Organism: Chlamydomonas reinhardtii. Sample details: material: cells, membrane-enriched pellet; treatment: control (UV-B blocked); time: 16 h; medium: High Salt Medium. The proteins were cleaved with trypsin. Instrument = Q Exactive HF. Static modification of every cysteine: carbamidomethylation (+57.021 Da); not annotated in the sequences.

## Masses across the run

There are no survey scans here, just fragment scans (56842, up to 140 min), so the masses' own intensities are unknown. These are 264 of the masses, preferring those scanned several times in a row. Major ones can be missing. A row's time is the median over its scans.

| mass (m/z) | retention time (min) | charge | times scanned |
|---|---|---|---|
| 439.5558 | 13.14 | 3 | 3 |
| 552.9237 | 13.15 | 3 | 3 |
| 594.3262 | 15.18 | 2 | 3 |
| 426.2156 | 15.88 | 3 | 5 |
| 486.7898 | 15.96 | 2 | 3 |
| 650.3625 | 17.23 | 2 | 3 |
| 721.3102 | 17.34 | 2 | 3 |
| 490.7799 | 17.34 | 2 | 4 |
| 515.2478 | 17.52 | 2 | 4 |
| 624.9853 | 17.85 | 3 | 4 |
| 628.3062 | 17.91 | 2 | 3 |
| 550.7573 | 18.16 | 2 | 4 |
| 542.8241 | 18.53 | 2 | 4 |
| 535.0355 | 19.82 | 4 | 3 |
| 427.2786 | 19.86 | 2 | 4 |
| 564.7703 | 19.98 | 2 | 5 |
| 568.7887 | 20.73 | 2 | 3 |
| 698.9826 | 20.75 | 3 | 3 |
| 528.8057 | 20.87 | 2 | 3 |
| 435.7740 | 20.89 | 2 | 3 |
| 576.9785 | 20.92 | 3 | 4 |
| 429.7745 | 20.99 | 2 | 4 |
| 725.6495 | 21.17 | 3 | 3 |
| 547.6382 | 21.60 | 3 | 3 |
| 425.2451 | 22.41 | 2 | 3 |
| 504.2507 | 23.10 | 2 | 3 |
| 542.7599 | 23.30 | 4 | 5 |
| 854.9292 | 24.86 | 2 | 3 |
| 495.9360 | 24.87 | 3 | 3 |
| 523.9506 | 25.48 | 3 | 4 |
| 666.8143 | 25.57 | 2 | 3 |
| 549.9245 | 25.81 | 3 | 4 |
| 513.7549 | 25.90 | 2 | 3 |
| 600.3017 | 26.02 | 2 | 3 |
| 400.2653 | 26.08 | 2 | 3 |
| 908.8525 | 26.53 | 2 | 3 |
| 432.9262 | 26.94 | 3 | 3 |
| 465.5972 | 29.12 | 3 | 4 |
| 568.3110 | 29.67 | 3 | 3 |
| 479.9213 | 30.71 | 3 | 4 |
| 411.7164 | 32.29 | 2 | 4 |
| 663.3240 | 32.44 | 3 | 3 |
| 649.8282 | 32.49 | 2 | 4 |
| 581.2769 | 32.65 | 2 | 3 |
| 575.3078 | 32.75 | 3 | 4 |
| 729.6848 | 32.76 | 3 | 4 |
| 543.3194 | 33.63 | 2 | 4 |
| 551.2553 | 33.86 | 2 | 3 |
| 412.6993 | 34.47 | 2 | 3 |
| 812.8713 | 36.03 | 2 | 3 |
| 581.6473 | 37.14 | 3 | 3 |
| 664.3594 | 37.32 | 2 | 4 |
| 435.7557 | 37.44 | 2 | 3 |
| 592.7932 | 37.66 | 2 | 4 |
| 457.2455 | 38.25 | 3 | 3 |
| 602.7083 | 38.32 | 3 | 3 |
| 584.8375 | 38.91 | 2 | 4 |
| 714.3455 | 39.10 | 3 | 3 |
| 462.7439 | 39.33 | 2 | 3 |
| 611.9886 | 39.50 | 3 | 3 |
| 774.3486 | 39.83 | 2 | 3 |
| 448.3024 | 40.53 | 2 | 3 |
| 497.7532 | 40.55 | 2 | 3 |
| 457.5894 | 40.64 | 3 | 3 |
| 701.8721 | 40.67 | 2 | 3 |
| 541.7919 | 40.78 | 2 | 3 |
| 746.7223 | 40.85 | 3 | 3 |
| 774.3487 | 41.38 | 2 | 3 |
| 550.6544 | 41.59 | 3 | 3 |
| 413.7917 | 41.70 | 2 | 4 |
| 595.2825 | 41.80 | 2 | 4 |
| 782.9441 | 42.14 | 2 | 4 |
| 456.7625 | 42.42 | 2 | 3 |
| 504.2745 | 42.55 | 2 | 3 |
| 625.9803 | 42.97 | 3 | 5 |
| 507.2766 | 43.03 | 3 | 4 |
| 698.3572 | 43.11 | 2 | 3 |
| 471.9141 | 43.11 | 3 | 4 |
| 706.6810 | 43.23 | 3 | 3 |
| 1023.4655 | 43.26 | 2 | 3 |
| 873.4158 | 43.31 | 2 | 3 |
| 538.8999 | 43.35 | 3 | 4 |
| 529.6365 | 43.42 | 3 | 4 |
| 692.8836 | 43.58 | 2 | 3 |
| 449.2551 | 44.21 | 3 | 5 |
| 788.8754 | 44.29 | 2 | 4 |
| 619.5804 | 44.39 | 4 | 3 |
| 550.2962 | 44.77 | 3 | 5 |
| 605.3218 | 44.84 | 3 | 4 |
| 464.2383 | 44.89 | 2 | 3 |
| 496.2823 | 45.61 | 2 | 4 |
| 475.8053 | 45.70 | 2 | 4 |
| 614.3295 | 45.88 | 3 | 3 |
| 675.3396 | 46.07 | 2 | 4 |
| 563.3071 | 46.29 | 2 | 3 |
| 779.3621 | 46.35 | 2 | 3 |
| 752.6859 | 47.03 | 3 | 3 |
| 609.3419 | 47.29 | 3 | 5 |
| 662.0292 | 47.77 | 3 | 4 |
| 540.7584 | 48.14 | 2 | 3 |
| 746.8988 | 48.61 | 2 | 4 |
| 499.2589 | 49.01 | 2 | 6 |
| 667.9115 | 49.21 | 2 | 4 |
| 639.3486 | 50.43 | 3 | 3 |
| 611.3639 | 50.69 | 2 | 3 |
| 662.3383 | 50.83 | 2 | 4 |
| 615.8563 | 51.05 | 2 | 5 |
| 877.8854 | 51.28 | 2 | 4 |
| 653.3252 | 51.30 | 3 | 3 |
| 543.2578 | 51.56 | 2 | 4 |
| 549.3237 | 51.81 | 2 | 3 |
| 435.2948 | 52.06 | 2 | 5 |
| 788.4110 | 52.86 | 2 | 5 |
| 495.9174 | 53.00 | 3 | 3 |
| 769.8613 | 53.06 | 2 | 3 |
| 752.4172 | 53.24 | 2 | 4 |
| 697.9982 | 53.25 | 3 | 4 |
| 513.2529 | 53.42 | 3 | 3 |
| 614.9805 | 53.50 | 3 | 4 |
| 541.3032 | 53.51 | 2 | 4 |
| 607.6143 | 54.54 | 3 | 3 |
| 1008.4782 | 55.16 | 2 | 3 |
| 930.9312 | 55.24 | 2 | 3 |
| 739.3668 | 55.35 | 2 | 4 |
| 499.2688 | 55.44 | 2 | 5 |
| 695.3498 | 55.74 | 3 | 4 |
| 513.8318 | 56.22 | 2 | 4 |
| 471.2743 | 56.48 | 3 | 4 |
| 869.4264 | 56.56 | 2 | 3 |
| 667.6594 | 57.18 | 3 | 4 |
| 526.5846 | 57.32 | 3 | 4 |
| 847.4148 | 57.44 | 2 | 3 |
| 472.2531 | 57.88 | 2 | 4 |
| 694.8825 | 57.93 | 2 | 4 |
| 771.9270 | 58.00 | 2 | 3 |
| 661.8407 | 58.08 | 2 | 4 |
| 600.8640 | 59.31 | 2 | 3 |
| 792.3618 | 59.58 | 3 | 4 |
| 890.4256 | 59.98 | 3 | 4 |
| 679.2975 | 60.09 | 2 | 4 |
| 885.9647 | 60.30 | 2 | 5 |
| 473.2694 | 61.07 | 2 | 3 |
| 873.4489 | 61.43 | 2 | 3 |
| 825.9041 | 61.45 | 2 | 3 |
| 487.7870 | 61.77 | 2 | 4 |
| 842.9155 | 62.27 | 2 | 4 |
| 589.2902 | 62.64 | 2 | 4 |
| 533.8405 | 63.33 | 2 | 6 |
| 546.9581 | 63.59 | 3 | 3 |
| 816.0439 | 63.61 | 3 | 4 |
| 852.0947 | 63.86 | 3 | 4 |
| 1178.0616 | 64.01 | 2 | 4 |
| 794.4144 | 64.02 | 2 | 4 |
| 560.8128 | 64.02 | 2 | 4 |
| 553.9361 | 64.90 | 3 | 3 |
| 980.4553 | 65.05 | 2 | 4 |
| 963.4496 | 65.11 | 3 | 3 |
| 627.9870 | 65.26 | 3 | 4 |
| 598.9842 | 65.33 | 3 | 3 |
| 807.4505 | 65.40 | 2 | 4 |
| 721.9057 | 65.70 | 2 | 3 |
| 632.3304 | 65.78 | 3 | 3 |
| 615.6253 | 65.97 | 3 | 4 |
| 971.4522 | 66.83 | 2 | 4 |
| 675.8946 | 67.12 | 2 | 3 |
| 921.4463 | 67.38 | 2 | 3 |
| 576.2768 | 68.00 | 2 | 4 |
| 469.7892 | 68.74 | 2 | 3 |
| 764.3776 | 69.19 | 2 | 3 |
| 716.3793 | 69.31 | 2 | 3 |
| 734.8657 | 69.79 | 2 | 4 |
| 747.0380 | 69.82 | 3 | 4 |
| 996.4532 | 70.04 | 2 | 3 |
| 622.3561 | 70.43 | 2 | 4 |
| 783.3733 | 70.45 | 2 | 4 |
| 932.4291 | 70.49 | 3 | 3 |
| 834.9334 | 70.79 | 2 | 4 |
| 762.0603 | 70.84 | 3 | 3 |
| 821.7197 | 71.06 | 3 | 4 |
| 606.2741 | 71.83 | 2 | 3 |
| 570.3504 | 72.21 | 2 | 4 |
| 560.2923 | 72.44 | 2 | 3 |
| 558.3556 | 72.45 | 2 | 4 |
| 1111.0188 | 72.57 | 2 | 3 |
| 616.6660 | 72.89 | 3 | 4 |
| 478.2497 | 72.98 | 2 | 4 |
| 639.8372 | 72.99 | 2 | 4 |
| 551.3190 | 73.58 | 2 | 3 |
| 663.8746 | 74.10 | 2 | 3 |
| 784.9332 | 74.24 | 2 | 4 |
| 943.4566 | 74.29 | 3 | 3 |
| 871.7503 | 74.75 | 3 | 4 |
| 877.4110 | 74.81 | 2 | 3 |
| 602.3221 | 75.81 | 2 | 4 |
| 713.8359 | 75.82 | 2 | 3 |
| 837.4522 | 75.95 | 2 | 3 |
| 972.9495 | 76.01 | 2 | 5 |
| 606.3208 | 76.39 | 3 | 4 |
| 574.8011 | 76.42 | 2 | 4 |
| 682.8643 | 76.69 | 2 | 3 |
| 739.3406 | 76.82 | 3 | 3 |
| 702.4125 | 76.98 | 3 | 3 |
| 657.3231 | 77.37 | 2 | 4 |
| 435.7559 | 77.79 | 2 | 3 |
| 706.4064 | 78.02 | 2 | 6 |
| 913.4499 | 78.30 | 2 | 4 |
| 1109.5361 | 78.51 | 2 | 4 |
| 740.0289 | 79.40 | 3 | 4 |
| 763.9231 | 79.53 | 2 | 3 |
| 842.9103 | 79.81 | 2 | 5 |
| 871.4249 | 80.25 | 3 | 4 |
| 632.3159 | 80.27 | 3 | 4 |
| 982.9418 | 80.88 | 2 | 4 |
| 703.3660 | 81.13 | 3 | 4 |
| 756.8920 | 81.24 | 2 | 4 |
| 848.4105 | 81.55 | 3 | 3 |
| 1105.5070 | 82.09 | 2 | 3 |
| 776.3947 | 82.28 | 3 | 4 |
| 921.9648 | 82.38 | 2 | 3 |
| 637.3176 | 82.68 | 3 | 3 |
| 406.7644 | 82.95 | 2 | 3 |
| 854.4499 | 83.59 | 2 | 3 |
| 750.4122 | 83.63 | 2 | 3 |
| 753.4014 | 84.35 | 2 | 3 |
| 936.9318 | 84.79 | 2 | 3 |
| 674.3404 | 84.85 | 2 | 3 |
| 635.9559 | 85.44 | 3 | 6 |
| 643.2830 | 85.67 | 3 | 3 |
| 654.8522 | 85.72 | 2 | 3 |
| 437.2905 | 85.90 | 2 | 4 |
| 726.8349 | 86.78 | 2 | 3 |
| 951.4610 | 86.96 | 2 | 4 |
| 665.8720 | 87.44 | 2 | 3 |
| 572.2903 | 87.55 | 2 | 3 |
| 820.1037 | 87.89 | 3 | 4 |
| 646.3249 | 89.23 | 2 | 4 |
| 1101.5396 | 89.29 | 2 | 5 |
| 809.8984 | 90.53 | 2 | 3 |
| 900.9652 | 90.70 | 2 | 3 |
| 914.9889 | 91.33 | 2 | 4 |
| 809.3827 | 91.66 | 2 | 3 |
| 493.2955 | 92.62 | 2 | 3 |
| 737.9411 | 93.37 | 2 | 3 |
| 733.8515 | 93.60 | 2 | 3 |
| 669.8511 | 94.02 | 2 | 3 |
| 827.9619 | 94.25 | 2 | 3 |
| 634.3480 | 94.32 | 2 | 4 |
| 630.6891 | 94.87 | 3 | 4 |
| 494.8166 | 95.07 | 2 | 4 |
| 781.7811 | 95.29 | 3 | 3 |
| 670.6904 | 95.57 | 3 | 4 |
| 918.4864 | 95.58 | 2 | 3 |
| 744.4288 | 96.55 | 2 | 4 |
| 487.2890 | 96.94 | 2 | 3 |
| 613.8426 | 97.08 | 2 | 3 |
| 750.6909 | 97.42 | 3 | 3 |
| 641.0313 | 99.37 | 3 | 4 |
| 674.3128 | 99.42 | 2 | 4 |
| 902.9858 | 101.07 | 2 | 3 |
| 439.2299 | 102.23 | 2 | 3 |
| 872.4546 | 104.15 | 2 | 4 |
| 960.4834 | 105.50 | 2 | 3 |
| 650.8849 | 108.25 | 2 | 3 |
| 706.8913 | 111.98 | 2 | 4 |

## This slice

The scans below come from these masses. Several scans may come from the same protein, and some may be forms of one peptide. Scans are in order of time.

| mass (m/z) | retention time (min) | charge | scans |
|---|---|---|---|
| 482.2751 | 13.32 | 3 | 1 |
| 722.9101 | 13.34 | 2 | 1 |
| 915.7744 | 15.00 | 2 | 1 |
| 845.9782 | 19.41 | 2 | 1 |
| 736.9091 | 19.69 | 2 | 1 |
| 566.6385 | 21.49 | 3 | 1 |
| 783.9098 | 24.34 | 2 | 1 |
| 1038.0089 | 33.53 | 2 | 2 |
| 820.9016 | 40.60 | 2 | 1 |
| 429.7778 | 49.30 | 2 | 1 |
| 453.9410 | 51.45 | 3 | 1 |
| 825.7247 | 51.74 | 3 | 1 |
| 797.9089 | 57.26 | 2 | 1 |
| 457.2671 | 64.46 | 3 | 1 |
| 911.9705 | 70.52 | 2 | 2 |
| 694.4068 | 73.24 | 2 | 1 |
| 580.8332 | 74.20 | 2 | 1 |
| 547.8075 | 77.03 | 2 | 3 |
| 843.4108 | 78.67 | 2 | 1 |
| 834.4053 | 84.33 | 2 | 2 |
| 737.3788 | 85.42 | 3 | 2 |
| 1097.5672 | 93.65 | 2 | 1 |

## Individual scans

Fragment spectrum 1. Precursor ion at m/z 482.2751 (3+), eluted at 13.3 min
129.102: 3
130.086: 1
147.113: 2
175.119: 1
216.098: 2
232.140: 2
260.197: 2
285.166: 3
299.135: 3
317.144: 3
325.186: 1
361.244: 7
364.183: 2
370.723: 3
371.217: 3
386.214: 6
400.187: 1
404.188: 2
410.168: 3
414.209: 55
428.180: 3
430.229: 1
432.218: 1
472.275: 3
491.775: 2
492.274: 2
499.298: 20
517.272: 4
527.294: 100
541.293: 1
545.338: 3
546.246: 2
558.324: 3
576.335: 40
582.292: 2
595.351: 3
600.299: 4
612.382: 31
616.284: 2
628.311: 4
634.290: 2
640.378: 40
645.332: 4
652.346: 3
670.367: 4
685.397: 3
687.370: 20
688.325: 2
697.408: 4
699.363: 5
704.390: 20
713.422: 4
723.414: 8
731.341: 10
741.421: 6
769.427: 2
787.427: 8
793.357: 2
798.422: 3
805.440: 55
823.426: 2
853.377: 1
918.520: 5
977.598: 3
Leading candidate: RQELITQSQTLK (confidence 0.99)
Protein: Small ribosomal subunit protein uS2c (rps2, A0A218N8X3)
Assigned peaks: 147.113 = y1; 260.197 = y2; 361.244 = y3; 576.335 = y5; 704.390 = y6; 805.440 = y7; 918.520 = y8; 285.166 = b2; 414.209 = b3; 527.294 = b4; 640.378 = b5; 741.421 = b6; 371.217 = b6^2; 129.102 = y1-H2O; 130.086 = y1-NH3; 472.275 = y4-NH3; 558.324 = y5-H2O; 687.370 = y6-NH3; 787.427 = y7-H2O; 723.414 = b6-H2O; 386.214 = a3; 499.298 = a4; 612.382 = a5; 216.098 = int QS; 299.135 = int TQS-H2O; 317.144 = int TQS; 430.229 = int ITQS
Probable co-eluting peptide: KPTSGEVVQLGDGR/3 at m/z 481.59, with 175.119 = y1; 232.140 = y2; 404.188 = y4; 517.272 = y5; 600.299 = b6; 645.332 = y6; 699.363 = b7

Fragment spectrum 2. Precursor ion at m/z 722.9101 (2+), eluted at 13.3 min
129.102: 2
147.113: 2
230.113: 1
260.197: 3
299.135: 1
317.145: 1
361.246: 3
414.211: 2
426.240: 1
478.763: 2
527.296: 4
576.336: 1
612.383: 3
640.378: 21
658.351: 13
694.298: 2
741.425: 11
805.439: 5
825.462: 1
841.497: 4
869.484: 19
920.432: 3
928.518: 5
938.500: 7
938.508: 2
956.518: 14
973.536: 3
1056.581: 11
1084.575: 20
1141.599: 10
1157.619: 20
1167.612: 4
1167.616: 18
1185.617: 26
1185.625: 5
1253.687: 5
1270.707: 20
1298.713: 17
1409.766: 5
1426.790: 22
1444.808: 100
The same neutral mass as scan 1, at another charge and at about the same time. Recurring here: that scan's b4, b5, b6, y1, y2, y3, y5 and y7.
Leading candidate: RQELITQSQTLK (confidence 0.99)
Protein: Small ribosomal subunit protein uS2c (rps2, A0A218N8X3)
Assigned peaks: 147.113 = y1; 260.197 = y2; 361.246 = y3; 576.336 = y5; 805.439 = y7; 414.211 = b3; 527.296 = b4; 640.378 = b5; 741.425 = b6; 869.484 = b7; 956.518 = b8; 478.763 = b8^2; 1084.575 = b9; 1185.625 = b10; 1298.713 = b11; 129.102 = y1-H2O; 1270.707 = y11-H2O; 426.240 = b7-H2O^2; 938.508 = b8-H2O; 1167.612 = b10-H2O; 612.383 = a5; 928.518 = a8; 1056.581 = a9; 1444.808 = parent; 299.135 = int TQS-H2O; 317.145 = int TQS

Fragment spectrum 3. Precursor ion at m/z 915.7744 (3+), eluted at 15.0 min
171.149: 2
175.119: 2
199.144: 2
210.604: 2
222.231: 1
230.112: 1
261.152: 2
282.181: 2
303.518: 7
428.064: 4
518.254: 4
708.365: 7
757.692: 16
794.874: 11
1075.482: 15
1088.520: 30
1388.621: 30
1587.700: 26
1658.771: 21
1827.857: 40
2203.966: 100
Leading candidate: VVTAGLGGSGSEAAGAAGAGDGVREEGAEGGK as its M+1 isotope (confidence 0.60)
Protein: Endonuclease/exonuclease/phosphatase domain-containing protein (CHLRE_09g401145v5, A0A2K3DEZ7), if the peptide is right
Assigned peaks: 261.152 = y3; 518.254 = y6; 1088.520 = y11; 1388.621 = y15; 1587.700 = y18; 1658.771 = y19; 2203.966 = y26; 199.144 = b2; 282.181 = b3-H2O; 171.149 = a2; 230.112 = int TAG

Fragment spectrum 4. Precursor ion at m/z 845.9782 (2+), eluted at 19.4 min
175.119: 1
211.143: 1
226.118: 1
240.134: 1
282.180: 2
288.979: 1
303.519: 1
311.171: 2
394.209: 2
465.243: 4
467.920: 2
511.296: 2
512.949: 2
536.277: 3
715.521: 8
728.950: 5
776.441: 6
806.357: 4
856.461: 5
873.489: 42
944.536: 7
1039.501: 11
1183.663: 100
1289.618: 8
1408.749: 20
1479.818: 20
Leading candidate: LPAPGAPAAAPPPAPAPAR as its M+1 isotope (confidence 0.90)
Protein: Endonuclease/exonuclease/phosphatase domain-containing protein (CHLRE_09g401145v5, A0A2K3DEZ7)
Assigned peaks: 175.119 = y1; 511.296 = y5; 776.441 = y8; 873.489 = y9; 944.536 = y10; 1183.663 = y13; 1408.749 = y16; 1479.818 = y17; 211.143 = b2; 282.180 = b3; 856.461 = y9-NH3; 226.118 = int APG; 240.134 = int APA; 311.171 = int APAA; 394.209 = int PAPGA; 465.243 = int PGAPAA

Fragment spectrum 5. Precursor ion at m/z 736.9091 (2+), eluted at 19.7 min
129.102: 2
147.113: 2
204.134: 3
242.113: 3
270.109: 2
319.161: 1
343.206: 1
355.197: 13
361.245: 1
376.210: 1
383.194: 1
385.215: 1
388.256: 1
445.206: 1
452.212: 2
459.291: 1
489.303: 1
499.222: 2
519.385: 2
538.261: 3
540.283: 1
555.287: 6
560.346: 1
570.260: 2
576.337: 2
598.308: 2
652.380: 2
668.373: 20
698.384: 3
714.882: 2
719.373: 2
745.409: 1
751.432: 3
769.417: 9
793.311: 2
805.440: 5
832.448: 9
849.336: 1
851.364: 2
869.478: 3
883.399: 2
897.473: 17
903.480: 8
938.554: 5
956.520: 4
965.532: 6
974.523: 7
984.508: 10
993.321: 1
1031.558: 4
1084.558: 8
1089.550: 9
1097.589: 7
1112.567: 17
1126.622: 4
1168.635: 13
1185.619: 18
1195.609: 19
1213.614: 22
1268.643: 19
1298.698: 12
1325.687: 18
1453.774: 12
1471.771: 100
Compared with scan 2, the neutral mass is about 28.00 Da heavier. Shared peaks include that scan's y1, y3, y5 and y7. Moved by the same mass: that scan's b4 to 555.287, b5 to 668.373, b6 to 769.417, b7 to 897.473, b8 to 984.508.
Leading candidate: (+27.99)-RQELITQSQTLK (confidence 0.75)
Protein: Small ribosomal subunit protein uS2c (rps2, A0A218N8X3), if the peptide is right
Assigned peaks: 147.113 = y1; 361.245 = y3; 489.303 = y4; 576.337 = y5; 805.440 = y7; 555.287 = b4; 668.373 = b5; 769.417 = b6; 385.215 = b6^2; 897.473 = b7; 984.508 = b8; 1112.567 = b9; 1213.614 = b10; 129.102 = y1-H2O; 538.261 = b4-NH3; 376.210 = b6-H2O^2; 1195.609 = b10-H2O; 598.308 = b10-H2O^2; 869.478 = a7; 956.520 = a8; 1185.619 = a10; 445.206 = int TQSQ

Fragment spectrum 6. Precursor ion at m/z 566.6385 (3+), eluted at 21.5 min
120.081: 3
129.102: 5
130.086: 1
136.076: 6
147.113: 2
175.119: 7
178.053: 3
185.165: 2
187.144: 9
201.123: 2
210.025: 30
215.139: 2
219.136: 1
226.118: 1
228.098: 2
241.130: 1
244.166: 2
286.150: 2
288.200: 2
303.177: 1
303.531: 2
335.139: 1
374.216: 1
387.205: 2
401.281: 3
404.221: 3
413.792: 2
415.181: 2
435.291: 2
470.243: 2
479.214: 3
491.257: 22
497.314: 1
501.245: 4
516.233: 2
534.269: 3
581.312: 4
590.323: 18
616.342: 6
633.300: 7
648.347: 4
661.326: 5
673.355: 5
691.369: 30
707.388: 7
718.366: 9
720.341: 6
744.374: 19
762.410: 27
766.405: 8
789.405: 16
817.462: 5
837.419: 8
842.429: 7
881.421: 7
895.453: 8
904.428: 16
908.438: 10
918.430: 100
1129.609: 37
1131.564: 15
Leading candidate: VKNGYAFGVATVSTQR (confidence 0.99)
Protein: Small ribosomal subunit protein uS2c (rps2, A0A218N8X3)
Assigned peaks: 175.119 = y1; 303.177 = y2; 404.221 = y3; 491.257 = y4; 590.323 = y5; 691.369 = y6; 762.410 = y7; 837.419 = b8; 286.150 = y2-NH3; 387.205 = y3-NH3; 673.355 = y6-H2O; 120.081 = imm. F; 136.076 = imm. Y

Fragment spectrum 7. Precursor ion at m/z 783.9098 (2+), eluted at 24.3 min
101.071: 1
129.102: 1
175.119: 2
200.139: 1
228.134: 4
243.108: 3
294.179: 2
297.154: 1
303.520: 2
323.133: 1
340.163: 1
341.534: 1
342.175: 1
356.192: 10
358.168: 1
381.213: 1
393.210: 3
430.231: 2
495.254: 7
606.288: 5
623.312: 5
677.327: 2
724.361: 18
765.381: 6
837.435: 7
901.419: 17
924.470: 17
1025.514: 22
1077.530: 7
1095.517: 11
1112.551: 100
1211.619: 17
Leading candidate: LNQVSTSLTQNSFK (confidence 0.99)
Protein: Small ribosomal subunit protein uS2c (rps2, A0A218N8X3)
Assigned peaks: 294.179 = y2; 381.213 = y3; 495.254 = y4; 623.312 = y5; 724.361 = y6; 837.435 = y7; 924.470 = y8; 1025.514 = y9; 1112.551 = y10; 1211.619 = y11; 228.134 = b2; 356.192 = b3; 129.102 = y1-H2O; 606.288 = y5-NH3; 1095.517 = y10-NH3; 200.139 = a2; 243.108 = int NQ; 342.175 = int NQV; 101.071 = imm. Q

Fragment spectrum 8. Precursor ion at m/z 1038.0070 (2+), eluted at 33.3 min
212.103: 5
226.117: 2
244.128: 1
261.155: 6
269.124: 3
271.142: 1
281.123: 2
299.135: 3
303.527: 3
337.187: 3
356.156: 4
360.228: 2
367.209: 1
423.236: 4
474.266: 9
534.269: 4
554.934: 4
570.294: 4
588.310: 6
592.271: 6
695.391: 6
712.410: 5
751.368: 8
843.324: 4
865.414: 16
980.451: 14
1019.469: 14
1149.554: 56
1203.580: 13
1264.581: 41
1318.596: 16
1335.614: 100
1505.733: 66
Leading candidate: LGPNSTGIADLGNNYNNVNK (confidence 0.99)
Protein: Small ribosomal subunit protein uS2c (rps2, A0A218N8X3)
Assigned peaks: 261.155 = y2; 360.228 = y3; 474.266 = y4; 588.310 = y5; 751.368 = y6; 865.414 = y7; 1149.554 = y10; 1264.581 = y11; 1335.614 = y12; 1505.733 = y14; 570.294 = b6; 244.128 = y2-NH3; 1019.469 = y9-NH3; 1318.596 = y12-NH3; 212.103 = int PN; 269.124 = int GPN; 281.123 = int PNS-H2O; 299.135 = int PNS; 356.156 = int GPNS

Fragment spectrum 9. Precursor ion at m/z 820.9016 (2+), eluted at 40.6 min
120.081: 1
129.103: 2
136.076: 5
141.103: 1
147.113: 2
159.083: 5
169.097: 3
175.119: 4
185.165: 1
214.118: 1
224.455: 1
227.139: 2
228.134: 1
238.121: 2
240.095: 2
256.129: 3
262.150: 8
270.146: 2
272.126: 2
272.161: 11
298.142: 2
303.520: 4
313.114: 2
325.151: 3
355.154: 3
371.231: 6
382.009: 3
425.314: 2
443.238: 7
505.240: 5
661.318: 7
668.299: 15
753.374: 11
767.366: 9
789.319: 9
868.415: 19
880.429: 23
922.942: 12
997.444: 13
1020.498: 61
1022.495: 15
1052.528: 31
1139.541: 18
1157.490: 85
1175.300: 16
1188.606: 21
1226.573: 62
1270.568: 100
Leading candidate: SALVLCETVYGADSR (confidence 0.99)
Protein: Uncharacterized protein (CHLRE_06g249750v5, A0A2K3DLW7)
Assigned peaks: 175.119 = y1; 262.150 = y2; 505.240 = y5; 668.299 = y6; 767.366 = y7; 868.415 = y8; 1157.490 = y10; 1270.568 = y11; 272.161 = b3; 371.231 = b4; 136.076 = imm. Y

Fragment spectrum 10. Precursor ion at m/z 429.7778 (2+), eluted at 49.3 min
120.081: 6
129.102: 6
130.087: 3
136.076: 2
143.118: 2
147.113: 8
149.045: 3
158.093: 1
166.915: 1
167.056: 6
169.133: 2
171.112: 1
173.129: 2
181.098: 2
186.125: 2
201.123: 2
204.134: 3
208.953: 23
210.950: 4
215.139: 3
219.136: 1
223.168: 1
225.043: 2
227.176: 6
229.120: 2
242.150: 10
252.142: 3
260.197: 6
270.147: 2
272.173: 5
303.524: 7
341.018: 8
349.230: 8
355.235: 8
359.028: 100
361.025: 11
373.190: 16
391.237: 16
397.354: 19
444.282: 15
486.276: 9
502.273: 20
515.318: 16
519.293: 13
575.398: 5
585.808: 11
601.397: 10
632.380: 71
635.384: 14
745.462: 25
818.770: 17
Leading candidate: LLIQMLK (confidence 0.65); IILQMIK (confidence 0.35)
Protein: Small ribosomal subunit protein uS2c (rps2, A0A218N8X3)
Assigned peaks for the leading candidate: 147.113 = y1; 260.197 = y2; 391.237 = y3; 519.293 = y4; 632.380 = y5; 745.462 = y6; 227.176 = b2; 129.102 = y1-H2O; 130.087 = y1-NH3; 502.273 = y4-NH3; 355.235 = int LIQ; 373.190 = int IQM; 486.276 = int LIQM

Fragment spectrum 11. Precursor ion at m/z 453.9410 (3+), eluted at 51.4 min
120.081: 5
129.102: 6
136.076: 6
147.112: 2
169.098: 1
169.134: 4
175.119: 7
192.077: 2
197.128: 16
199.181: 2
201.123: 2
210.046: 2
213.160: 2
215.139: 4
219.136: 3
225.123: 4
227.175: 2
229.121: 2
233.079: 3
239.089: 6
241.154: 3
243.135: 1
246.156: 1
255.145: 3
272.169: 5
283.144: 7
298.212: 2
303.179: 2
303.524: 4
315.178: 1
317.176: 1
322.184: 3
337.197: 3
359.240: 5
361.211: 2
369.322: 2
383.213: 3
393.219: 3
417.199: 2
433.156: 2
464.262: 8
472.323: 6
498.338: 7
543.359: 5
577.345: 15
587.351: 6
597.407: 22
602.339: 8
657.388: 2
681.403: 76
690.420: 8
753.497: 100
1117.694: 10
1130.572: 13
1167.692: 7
Leading candidate: ELGVAHPLALLAR (confidence 0.99)
Protein: Uncharacterized protein (CHLRE_06g249750v5, A0A2K3DLW7)
Assigned peaks: 175.119 = y1; 246.156 = y2; 359.240 = y3; 472.323 = y4; 543.359 = y5; 753.497 = y7; 1117.694 = y11; 243.135 = b2; 225.123 = b2-H2O; 1167.692 = b12-H2O; 215.139 = a2; 298.212 = int LAL

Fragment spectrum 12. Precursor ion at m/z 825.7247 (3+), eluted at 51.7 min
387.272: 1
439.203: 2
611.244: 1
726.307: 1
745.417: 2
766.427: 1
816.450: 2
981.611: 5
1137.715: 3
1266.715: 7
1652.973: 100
Leading candidate: AGPGGDSSPPPM(+15.99)PNFSFASQAAAVAK (confidence 0.60)
Protein: Uncharacterized protein (CHLRE_10g424450v5, A8ICB0), if the peptide is right
Assigned peaks: 745.417 = y8; 816.450 = y9; 726.307 = b9; 611.244 = b8-H2O

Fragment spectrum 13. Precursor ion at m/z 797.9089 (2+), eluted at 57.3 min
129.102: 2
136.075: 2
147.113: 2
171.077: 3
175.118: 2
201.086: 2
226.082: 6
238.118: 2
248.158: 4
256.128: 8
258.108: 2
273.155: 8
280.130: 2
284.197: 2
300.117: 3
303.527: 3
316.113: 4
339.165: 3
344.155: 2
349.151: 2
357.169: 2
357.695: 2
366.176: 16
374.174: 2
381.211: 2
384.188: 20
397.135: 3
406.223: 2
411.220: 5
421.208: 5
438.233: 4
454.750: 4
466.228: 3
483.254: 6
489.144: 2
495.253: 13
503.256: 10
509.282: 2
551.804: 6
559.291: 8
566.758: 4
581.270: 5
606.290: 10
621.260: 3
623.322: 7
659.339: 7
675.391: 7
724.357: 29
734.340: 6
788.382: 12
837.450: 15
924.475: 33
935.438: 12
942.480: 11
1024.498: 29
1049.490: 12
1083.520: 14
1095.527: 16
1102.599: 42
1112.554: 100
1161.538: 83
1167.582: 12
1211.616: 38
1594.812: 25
Relative to scan 7, this peptide measures about 28.00 Da heavier. The peaks in common include that scan's y3, y4, y5, y6, y7, y8, y10 and y11. Shifted by that mass: that scan's b2 to 256.128, b3 to 384.188.
Leading candidate: (+27.99)-LNQVSTSLTQNSFK (confidence 0.80)
Protein: Small ribosomal subunit protein uS2c (rps2, A0A218N8X3), if the peptide is right
Assigned peaks: 147.113 = y1; 381.211 = y3; 495.253 = y4; 623.322 = y5; 724.357 = y6; 837.450 = y7; 924.475 = y8; 1112.554 = y10; 1211.616 = y11; 256.128 = b2; 384.188 = b3; 483.254 = b4; 129.102 = y1-H2O; 606.290 = y5-NH3; 1095.527 = y10-NH3; 238.118 = b2-H2O; 366.176 = b3-H2O; 466.228 = b4-NH3; 1083.520 = b10-NH3; 344.155 = int TQN; 349.151 = int NSF

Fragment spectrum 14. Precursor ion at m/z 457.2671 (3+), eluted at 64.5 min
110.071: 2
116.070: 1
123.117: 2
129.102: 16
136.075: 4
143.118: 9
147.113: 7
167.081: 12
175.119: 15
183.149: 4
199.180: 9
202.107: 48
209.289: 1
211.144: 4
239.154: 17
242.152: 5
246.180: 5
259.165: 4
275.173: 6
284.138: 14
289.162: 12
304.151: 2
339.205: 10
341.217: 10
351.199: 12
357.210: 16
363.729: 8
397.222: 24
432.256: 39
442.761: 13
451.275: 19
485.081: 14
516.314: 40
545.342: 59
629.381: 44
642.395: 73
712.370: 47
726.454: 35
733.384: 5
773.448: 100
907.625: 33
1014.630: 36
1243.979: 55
Leading candidate: (-17.03)-QMIIKDILEKR (confidence 0.99)
Protein: Small ribosomal subunit protein uS2c (rps2, A0A218N8X3)
Assigned peaks: 175.119 = y1; 432.256 = y3; 545.342 = y4; 773.448 = y6; 451.275 = y7^2; 1014.630 = y8; 712.370 = b6; 442.761 = y7-NH3^2

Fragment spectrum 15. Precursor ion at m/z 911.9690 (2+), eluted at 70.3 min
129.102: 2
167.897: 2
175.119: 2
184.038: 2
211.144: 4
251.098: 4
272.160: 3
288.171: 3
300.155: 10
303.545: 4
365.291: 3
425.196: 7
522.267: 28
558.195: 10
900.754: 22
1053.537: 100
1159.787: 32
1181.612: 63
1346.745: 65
Leading candidate: no reliable match

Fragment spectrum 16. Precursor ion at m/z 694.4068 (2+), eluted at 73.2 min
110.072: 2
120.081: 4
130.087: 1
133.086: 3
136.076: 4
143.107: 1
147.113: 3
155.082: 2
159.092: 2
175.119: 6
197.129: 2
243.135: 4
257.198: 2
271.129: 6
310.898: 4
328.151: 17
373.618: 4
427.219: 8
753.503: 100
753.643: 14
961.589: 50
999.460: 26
Leading candidate: (+27.99)-ELGVAHPLALLAR (confidence 0.40)
Protein: Uncharacterized protein (CHLRE_06g249750v5, A0A2K3DLW7), if the peptide is right
Assigned peaks: 175.119 = y1; 753.503 = y7; 961.589 = y9; 271.129 = b2; 328.151 = b3; 427.219 = b4; 243.135 = a2; 110.072 = imm. H

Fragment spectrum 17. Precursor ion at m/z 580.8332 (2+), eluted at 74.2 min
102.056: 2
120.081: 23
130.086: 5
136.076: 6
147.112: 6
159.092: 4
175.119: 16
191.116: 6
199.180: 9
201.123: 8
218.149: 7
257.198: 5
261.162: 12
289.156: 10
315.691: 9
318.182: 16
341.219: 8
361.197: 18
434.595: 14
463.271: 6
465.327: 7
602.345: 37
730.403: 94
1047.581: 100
Leading candidate: IGFIQQLWR (confidence 0.99)
Protein: Serine/threonine-protein kinase TOR (CHLRE_09g400553v5, A0A2K3DEZ8)
Assigned peaks: 175.119 = y1; 361.197 = y2; 602.345 = y4; 730.403 = y5; 1047.581 = y8; 318.182 = b3; 261.162 = int FI; 120.081 = imm. F; 159.092 = imm. W

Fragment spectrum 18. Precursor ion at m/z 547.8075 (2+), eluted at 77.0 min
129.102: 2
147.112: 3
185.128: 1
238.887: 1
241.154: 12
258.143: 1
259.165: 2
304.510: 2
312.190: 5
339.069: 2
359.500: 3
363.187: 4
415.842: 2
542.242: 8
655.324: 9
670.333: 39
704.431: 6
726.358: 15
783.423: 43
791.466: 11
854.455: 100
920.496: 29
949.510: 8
Leading candidate: no confident match

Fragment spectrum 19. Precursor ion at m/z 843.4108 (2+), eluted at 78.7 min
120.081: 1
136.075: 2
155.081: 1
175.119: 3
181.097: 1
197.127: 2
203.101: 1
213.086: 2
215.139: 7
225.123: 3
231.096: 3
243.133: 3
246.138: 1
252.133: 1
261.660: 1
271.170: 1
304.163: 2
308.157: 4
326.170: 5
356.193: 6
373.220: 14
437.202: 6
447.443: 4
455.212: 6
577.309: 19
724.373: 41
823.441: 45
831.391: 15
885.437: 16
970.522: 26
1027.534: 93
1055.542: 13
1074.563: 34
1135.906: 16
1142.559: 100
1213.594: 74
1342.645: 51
Leading candidate: ELTEADGFVFGFPTR (confidence 0.99)
Protein: NAD(P)H dehydrogenase (quinone) (CHLRE_10g456050v5, Q19VH4)
Assigned peaks: 175.119 = y1; 373.220 = y3; 577.309 = y5; 724.373 = y6; 823.441 = y7; 970.522 = y8; 1027.534 = y9; 1142.559 = y10; 1213.594 = y11; 1342.645 = y12; 243.133 = b2; 356.193 = y3-NH3; 225.123 = b2-H2O; 326.170 = b3-H2O; 455.212 = b4-H2O; 215.139 = a2; 203.101 = int TE-CO; 213.086 = int TE-H2O; 231.096 = int TE; 304.163 = int GFV; 120.081 = imm. F

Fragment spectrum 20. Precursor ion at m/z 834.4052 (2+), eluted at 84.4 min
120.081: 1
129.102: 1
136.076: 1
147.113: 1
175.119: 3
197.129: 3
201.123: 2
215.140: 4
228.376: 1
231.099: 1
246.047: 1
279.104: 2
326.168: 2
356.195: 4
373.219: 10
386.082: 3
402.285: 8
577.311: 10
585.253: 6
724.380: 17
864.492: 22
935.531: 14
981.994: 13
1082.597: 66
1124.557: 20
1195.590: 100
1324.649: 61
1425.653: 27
Relative to scan 19, the neutral mass is about 18.01 Da lighter. Shared peaks include scan 19's y1, y3, y5 and y6. Shifted by that mass: scan 19's y10 to 1124.557, y11 to 1195.590, y12 to 1324.649.
Leading candidate: ELTEAD(-18.01)GFVFGFPTR (confidence 0.85)
Protein: NAD(P)H dehydrogenase (quinone) (CHLRE_10g456050v5, Q19VH4)
Assigned peaks: 175.119 = y1; 373.219 = y3; 577.311 = y5; 724.380 = y6; 1124.557 = y10; 1195.590 = y11; 1324.649 = y12; 356.195 = y3-NH3; 326.168 = b3-H2O; 215.140 = a2; 231.099 = int TE; 120.081 = imm. F

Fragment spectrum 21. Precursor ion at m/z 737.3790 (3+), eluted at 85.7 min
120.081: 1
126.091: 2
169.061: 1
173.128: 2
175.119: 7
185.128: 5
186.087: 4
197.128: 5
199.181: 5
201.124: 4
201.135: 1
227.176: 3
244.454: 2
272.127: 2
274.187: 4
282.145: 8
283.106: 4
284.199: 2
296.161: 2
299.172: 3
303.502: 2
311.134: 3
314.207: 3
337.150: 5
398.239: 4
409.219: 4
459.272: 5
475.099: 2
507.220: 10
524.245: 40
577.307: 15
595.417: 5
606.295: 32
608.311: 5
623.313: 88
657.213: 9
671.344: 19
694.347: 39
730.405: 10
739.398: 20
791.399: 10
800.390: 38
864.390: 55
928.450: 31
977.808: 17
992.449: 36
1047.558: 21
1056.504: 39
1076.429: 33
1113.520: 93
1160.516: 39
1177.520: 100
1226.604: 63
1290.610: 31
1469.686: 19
Leading candidate: (-17.03)-QIANNVAIIIGQQEEM(+15.99)NAVR (confidence 0.99)
Protein: Small ribosomal subunit protein uS2c (rps2, A0A218N8X3)
Assigned peaks: 175.119 = y1; 274.187 = y2; 459.272 = y4; 606.295 = y5; 864.390 = y7; 992.449 = y8; 1177.520 = y10; 1290.610 = y11; 296.161 = b3; 524.245 = b5; 623.313 = b6; 694.347 = b7; 671.344 = y6-CH4SO; 800.390 = y7-CH4SO; 928.450 = y8-CH4SO; 1056.504 = y9-CH4SO; 1113.520 = y10-CH4SO; 1160.516 = y10-NH3; 1226.604 = y11-CH4SO; 507.220 = b5-NH3; 197.128 = a2; 185.128 = int IA; 186.087 = int AN; 199.181 = int II-CO; 227.176 = int II; 284.199 = int VAI; 299.172 = int IAN; 398.239 = int NVAI

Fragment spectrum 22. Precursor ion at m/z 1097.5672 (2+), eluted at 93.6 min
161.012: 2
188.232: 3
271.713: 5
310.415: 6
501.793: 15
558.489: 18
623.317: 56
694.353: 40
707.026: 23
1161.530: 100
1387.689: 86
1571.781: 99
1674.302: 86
Compared with scan 21, this peptide measures about 16.00 Da lighter. Shared peaks include that scan's b6 and b7. Shifted by that mass: scan 21's y10 to 1161.530.
Leading candidate: (-17.03)-QIANNVAIIIGQQEEMNAVR (confidence 0.60)
Protein: Small ribosomal subunit protein uS2c (rps2, A0A218N8X3), if the peptide is right
Assigned peaks: 1161.530 = y10; 1387.689 = y12; 623.317 = b6; 694.353 = b7

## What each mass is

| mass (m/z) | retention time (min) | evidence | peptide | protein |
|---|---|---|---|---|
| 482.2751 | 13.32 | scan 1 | RQELITQSQTLK | rps2 |
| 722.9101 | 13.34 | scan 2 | RQELITQSQTLK | rps2 |
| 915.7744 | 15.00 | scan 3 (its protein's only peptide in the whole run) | VVTAGLGGSGSEAAGAAGAGDGVREEGAEGGK as its M+1 isotope (uncertain) | Endonuclease/exonuclease/phosphatase domain-containing protein (A0A2K3DEZ7), if the peptide is right (rests on one peptide) |
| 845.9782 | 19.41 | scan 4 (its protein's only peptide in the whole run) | LPAPGAPAAAPPPAPAPAR as its M+1 isotope | Endonuclease/exonuclease/phosphatase domain-containing protein (A0A2K3DEZ7) (rests on one peptide) |
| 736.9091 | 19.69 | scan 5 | (+27.99)-RQELITQSQTLK (uncertain) | rps2, if the peptide is right |
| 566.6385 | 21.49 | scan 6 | VKNGYAFGVATVSTQR | rps2 |
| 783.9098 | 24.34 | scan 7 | LNQVSTSLTQNSFK | rps2 |
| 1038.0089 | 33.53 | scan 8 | LGPNSTGIADLGNNYNNVNK | rps2 |
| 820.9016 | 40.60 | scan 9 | SALVLCETVYGADSR | Uncharacterized protein (A0A2K3DLW7) |
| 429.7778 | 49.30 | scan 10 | LLIQMLK (I or L uncertain) | rps2 |
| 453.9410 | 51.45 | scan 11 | ELGVAHPLALLAR | Uncharacterized protein (A0A2K3DLW7) |
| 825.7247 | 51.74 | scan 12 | AGPGGDSSPPPM(+15.99)PNFSFASQAAAVAK (uncertain) | Uncharacterized protein (A8ICB0), if the peptide is right |
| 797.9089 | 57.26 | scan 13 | (+27.99)-LNQVSTSLTQNSFK (uncertain) | rps2, if the peptide is right |
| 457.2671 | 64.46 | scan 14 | (-17.03)-QMIIKDILEKR | rps2 |
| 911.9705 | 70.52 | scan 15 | unknown | - |
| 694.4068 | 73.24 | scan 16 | (+27.99)-ELGVAHPLALLAR (only a guess) | Uncharacterized protein (A0A2K3DLW7), if the peptide is right |
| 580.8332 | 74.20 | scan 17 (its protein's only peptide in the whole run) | IGFIQQLWR | Serine/threonine-protein kinase TOR (A0A2K3DEZ8) (rests on one peptide) |
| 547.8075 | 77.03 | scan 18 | unknown | - |
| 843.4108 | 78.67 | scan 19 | ELTEADGFVFGFPTR | NAD(P)H dehydrogenase (quinone) (Q19VH4) |
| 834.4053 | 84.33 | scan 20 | ELTEAD(-18.01)GFVFGFPTR | NAD(P)H dehydrogenase (quinone) (Q19VH4) |
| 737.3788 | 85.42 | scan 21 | (-17.03)-QIANNVAIIIGQQEEM(+15.99)NAVR | rps2 |
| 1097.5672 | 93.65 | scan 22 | (-17.03)-QIANNVAIIIGQQEEMNAVR (uncertain) | rps2, if the peptide is right |

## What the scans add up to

- Scans 1, 2, 6, 7, 8, 10, 14 and 21: 7 peptides of Small ribosomal subunit protein uS2c (rps2, A0A218N8X3). These scans cover residues 118-137, 158-187, 446-456, 483-489, 538-549 and 827-846 of its 910 residues. Scans 5, 13 and 22 may belong here too.
- Scans 9 and 11: 2 peptides of Uncharacterized protein (CHLRE_06g249750v5, A0A2K3DLW7). These scans cover residues 552-564 and 705-719 of its 870 residues. Scan 16 may belong here too.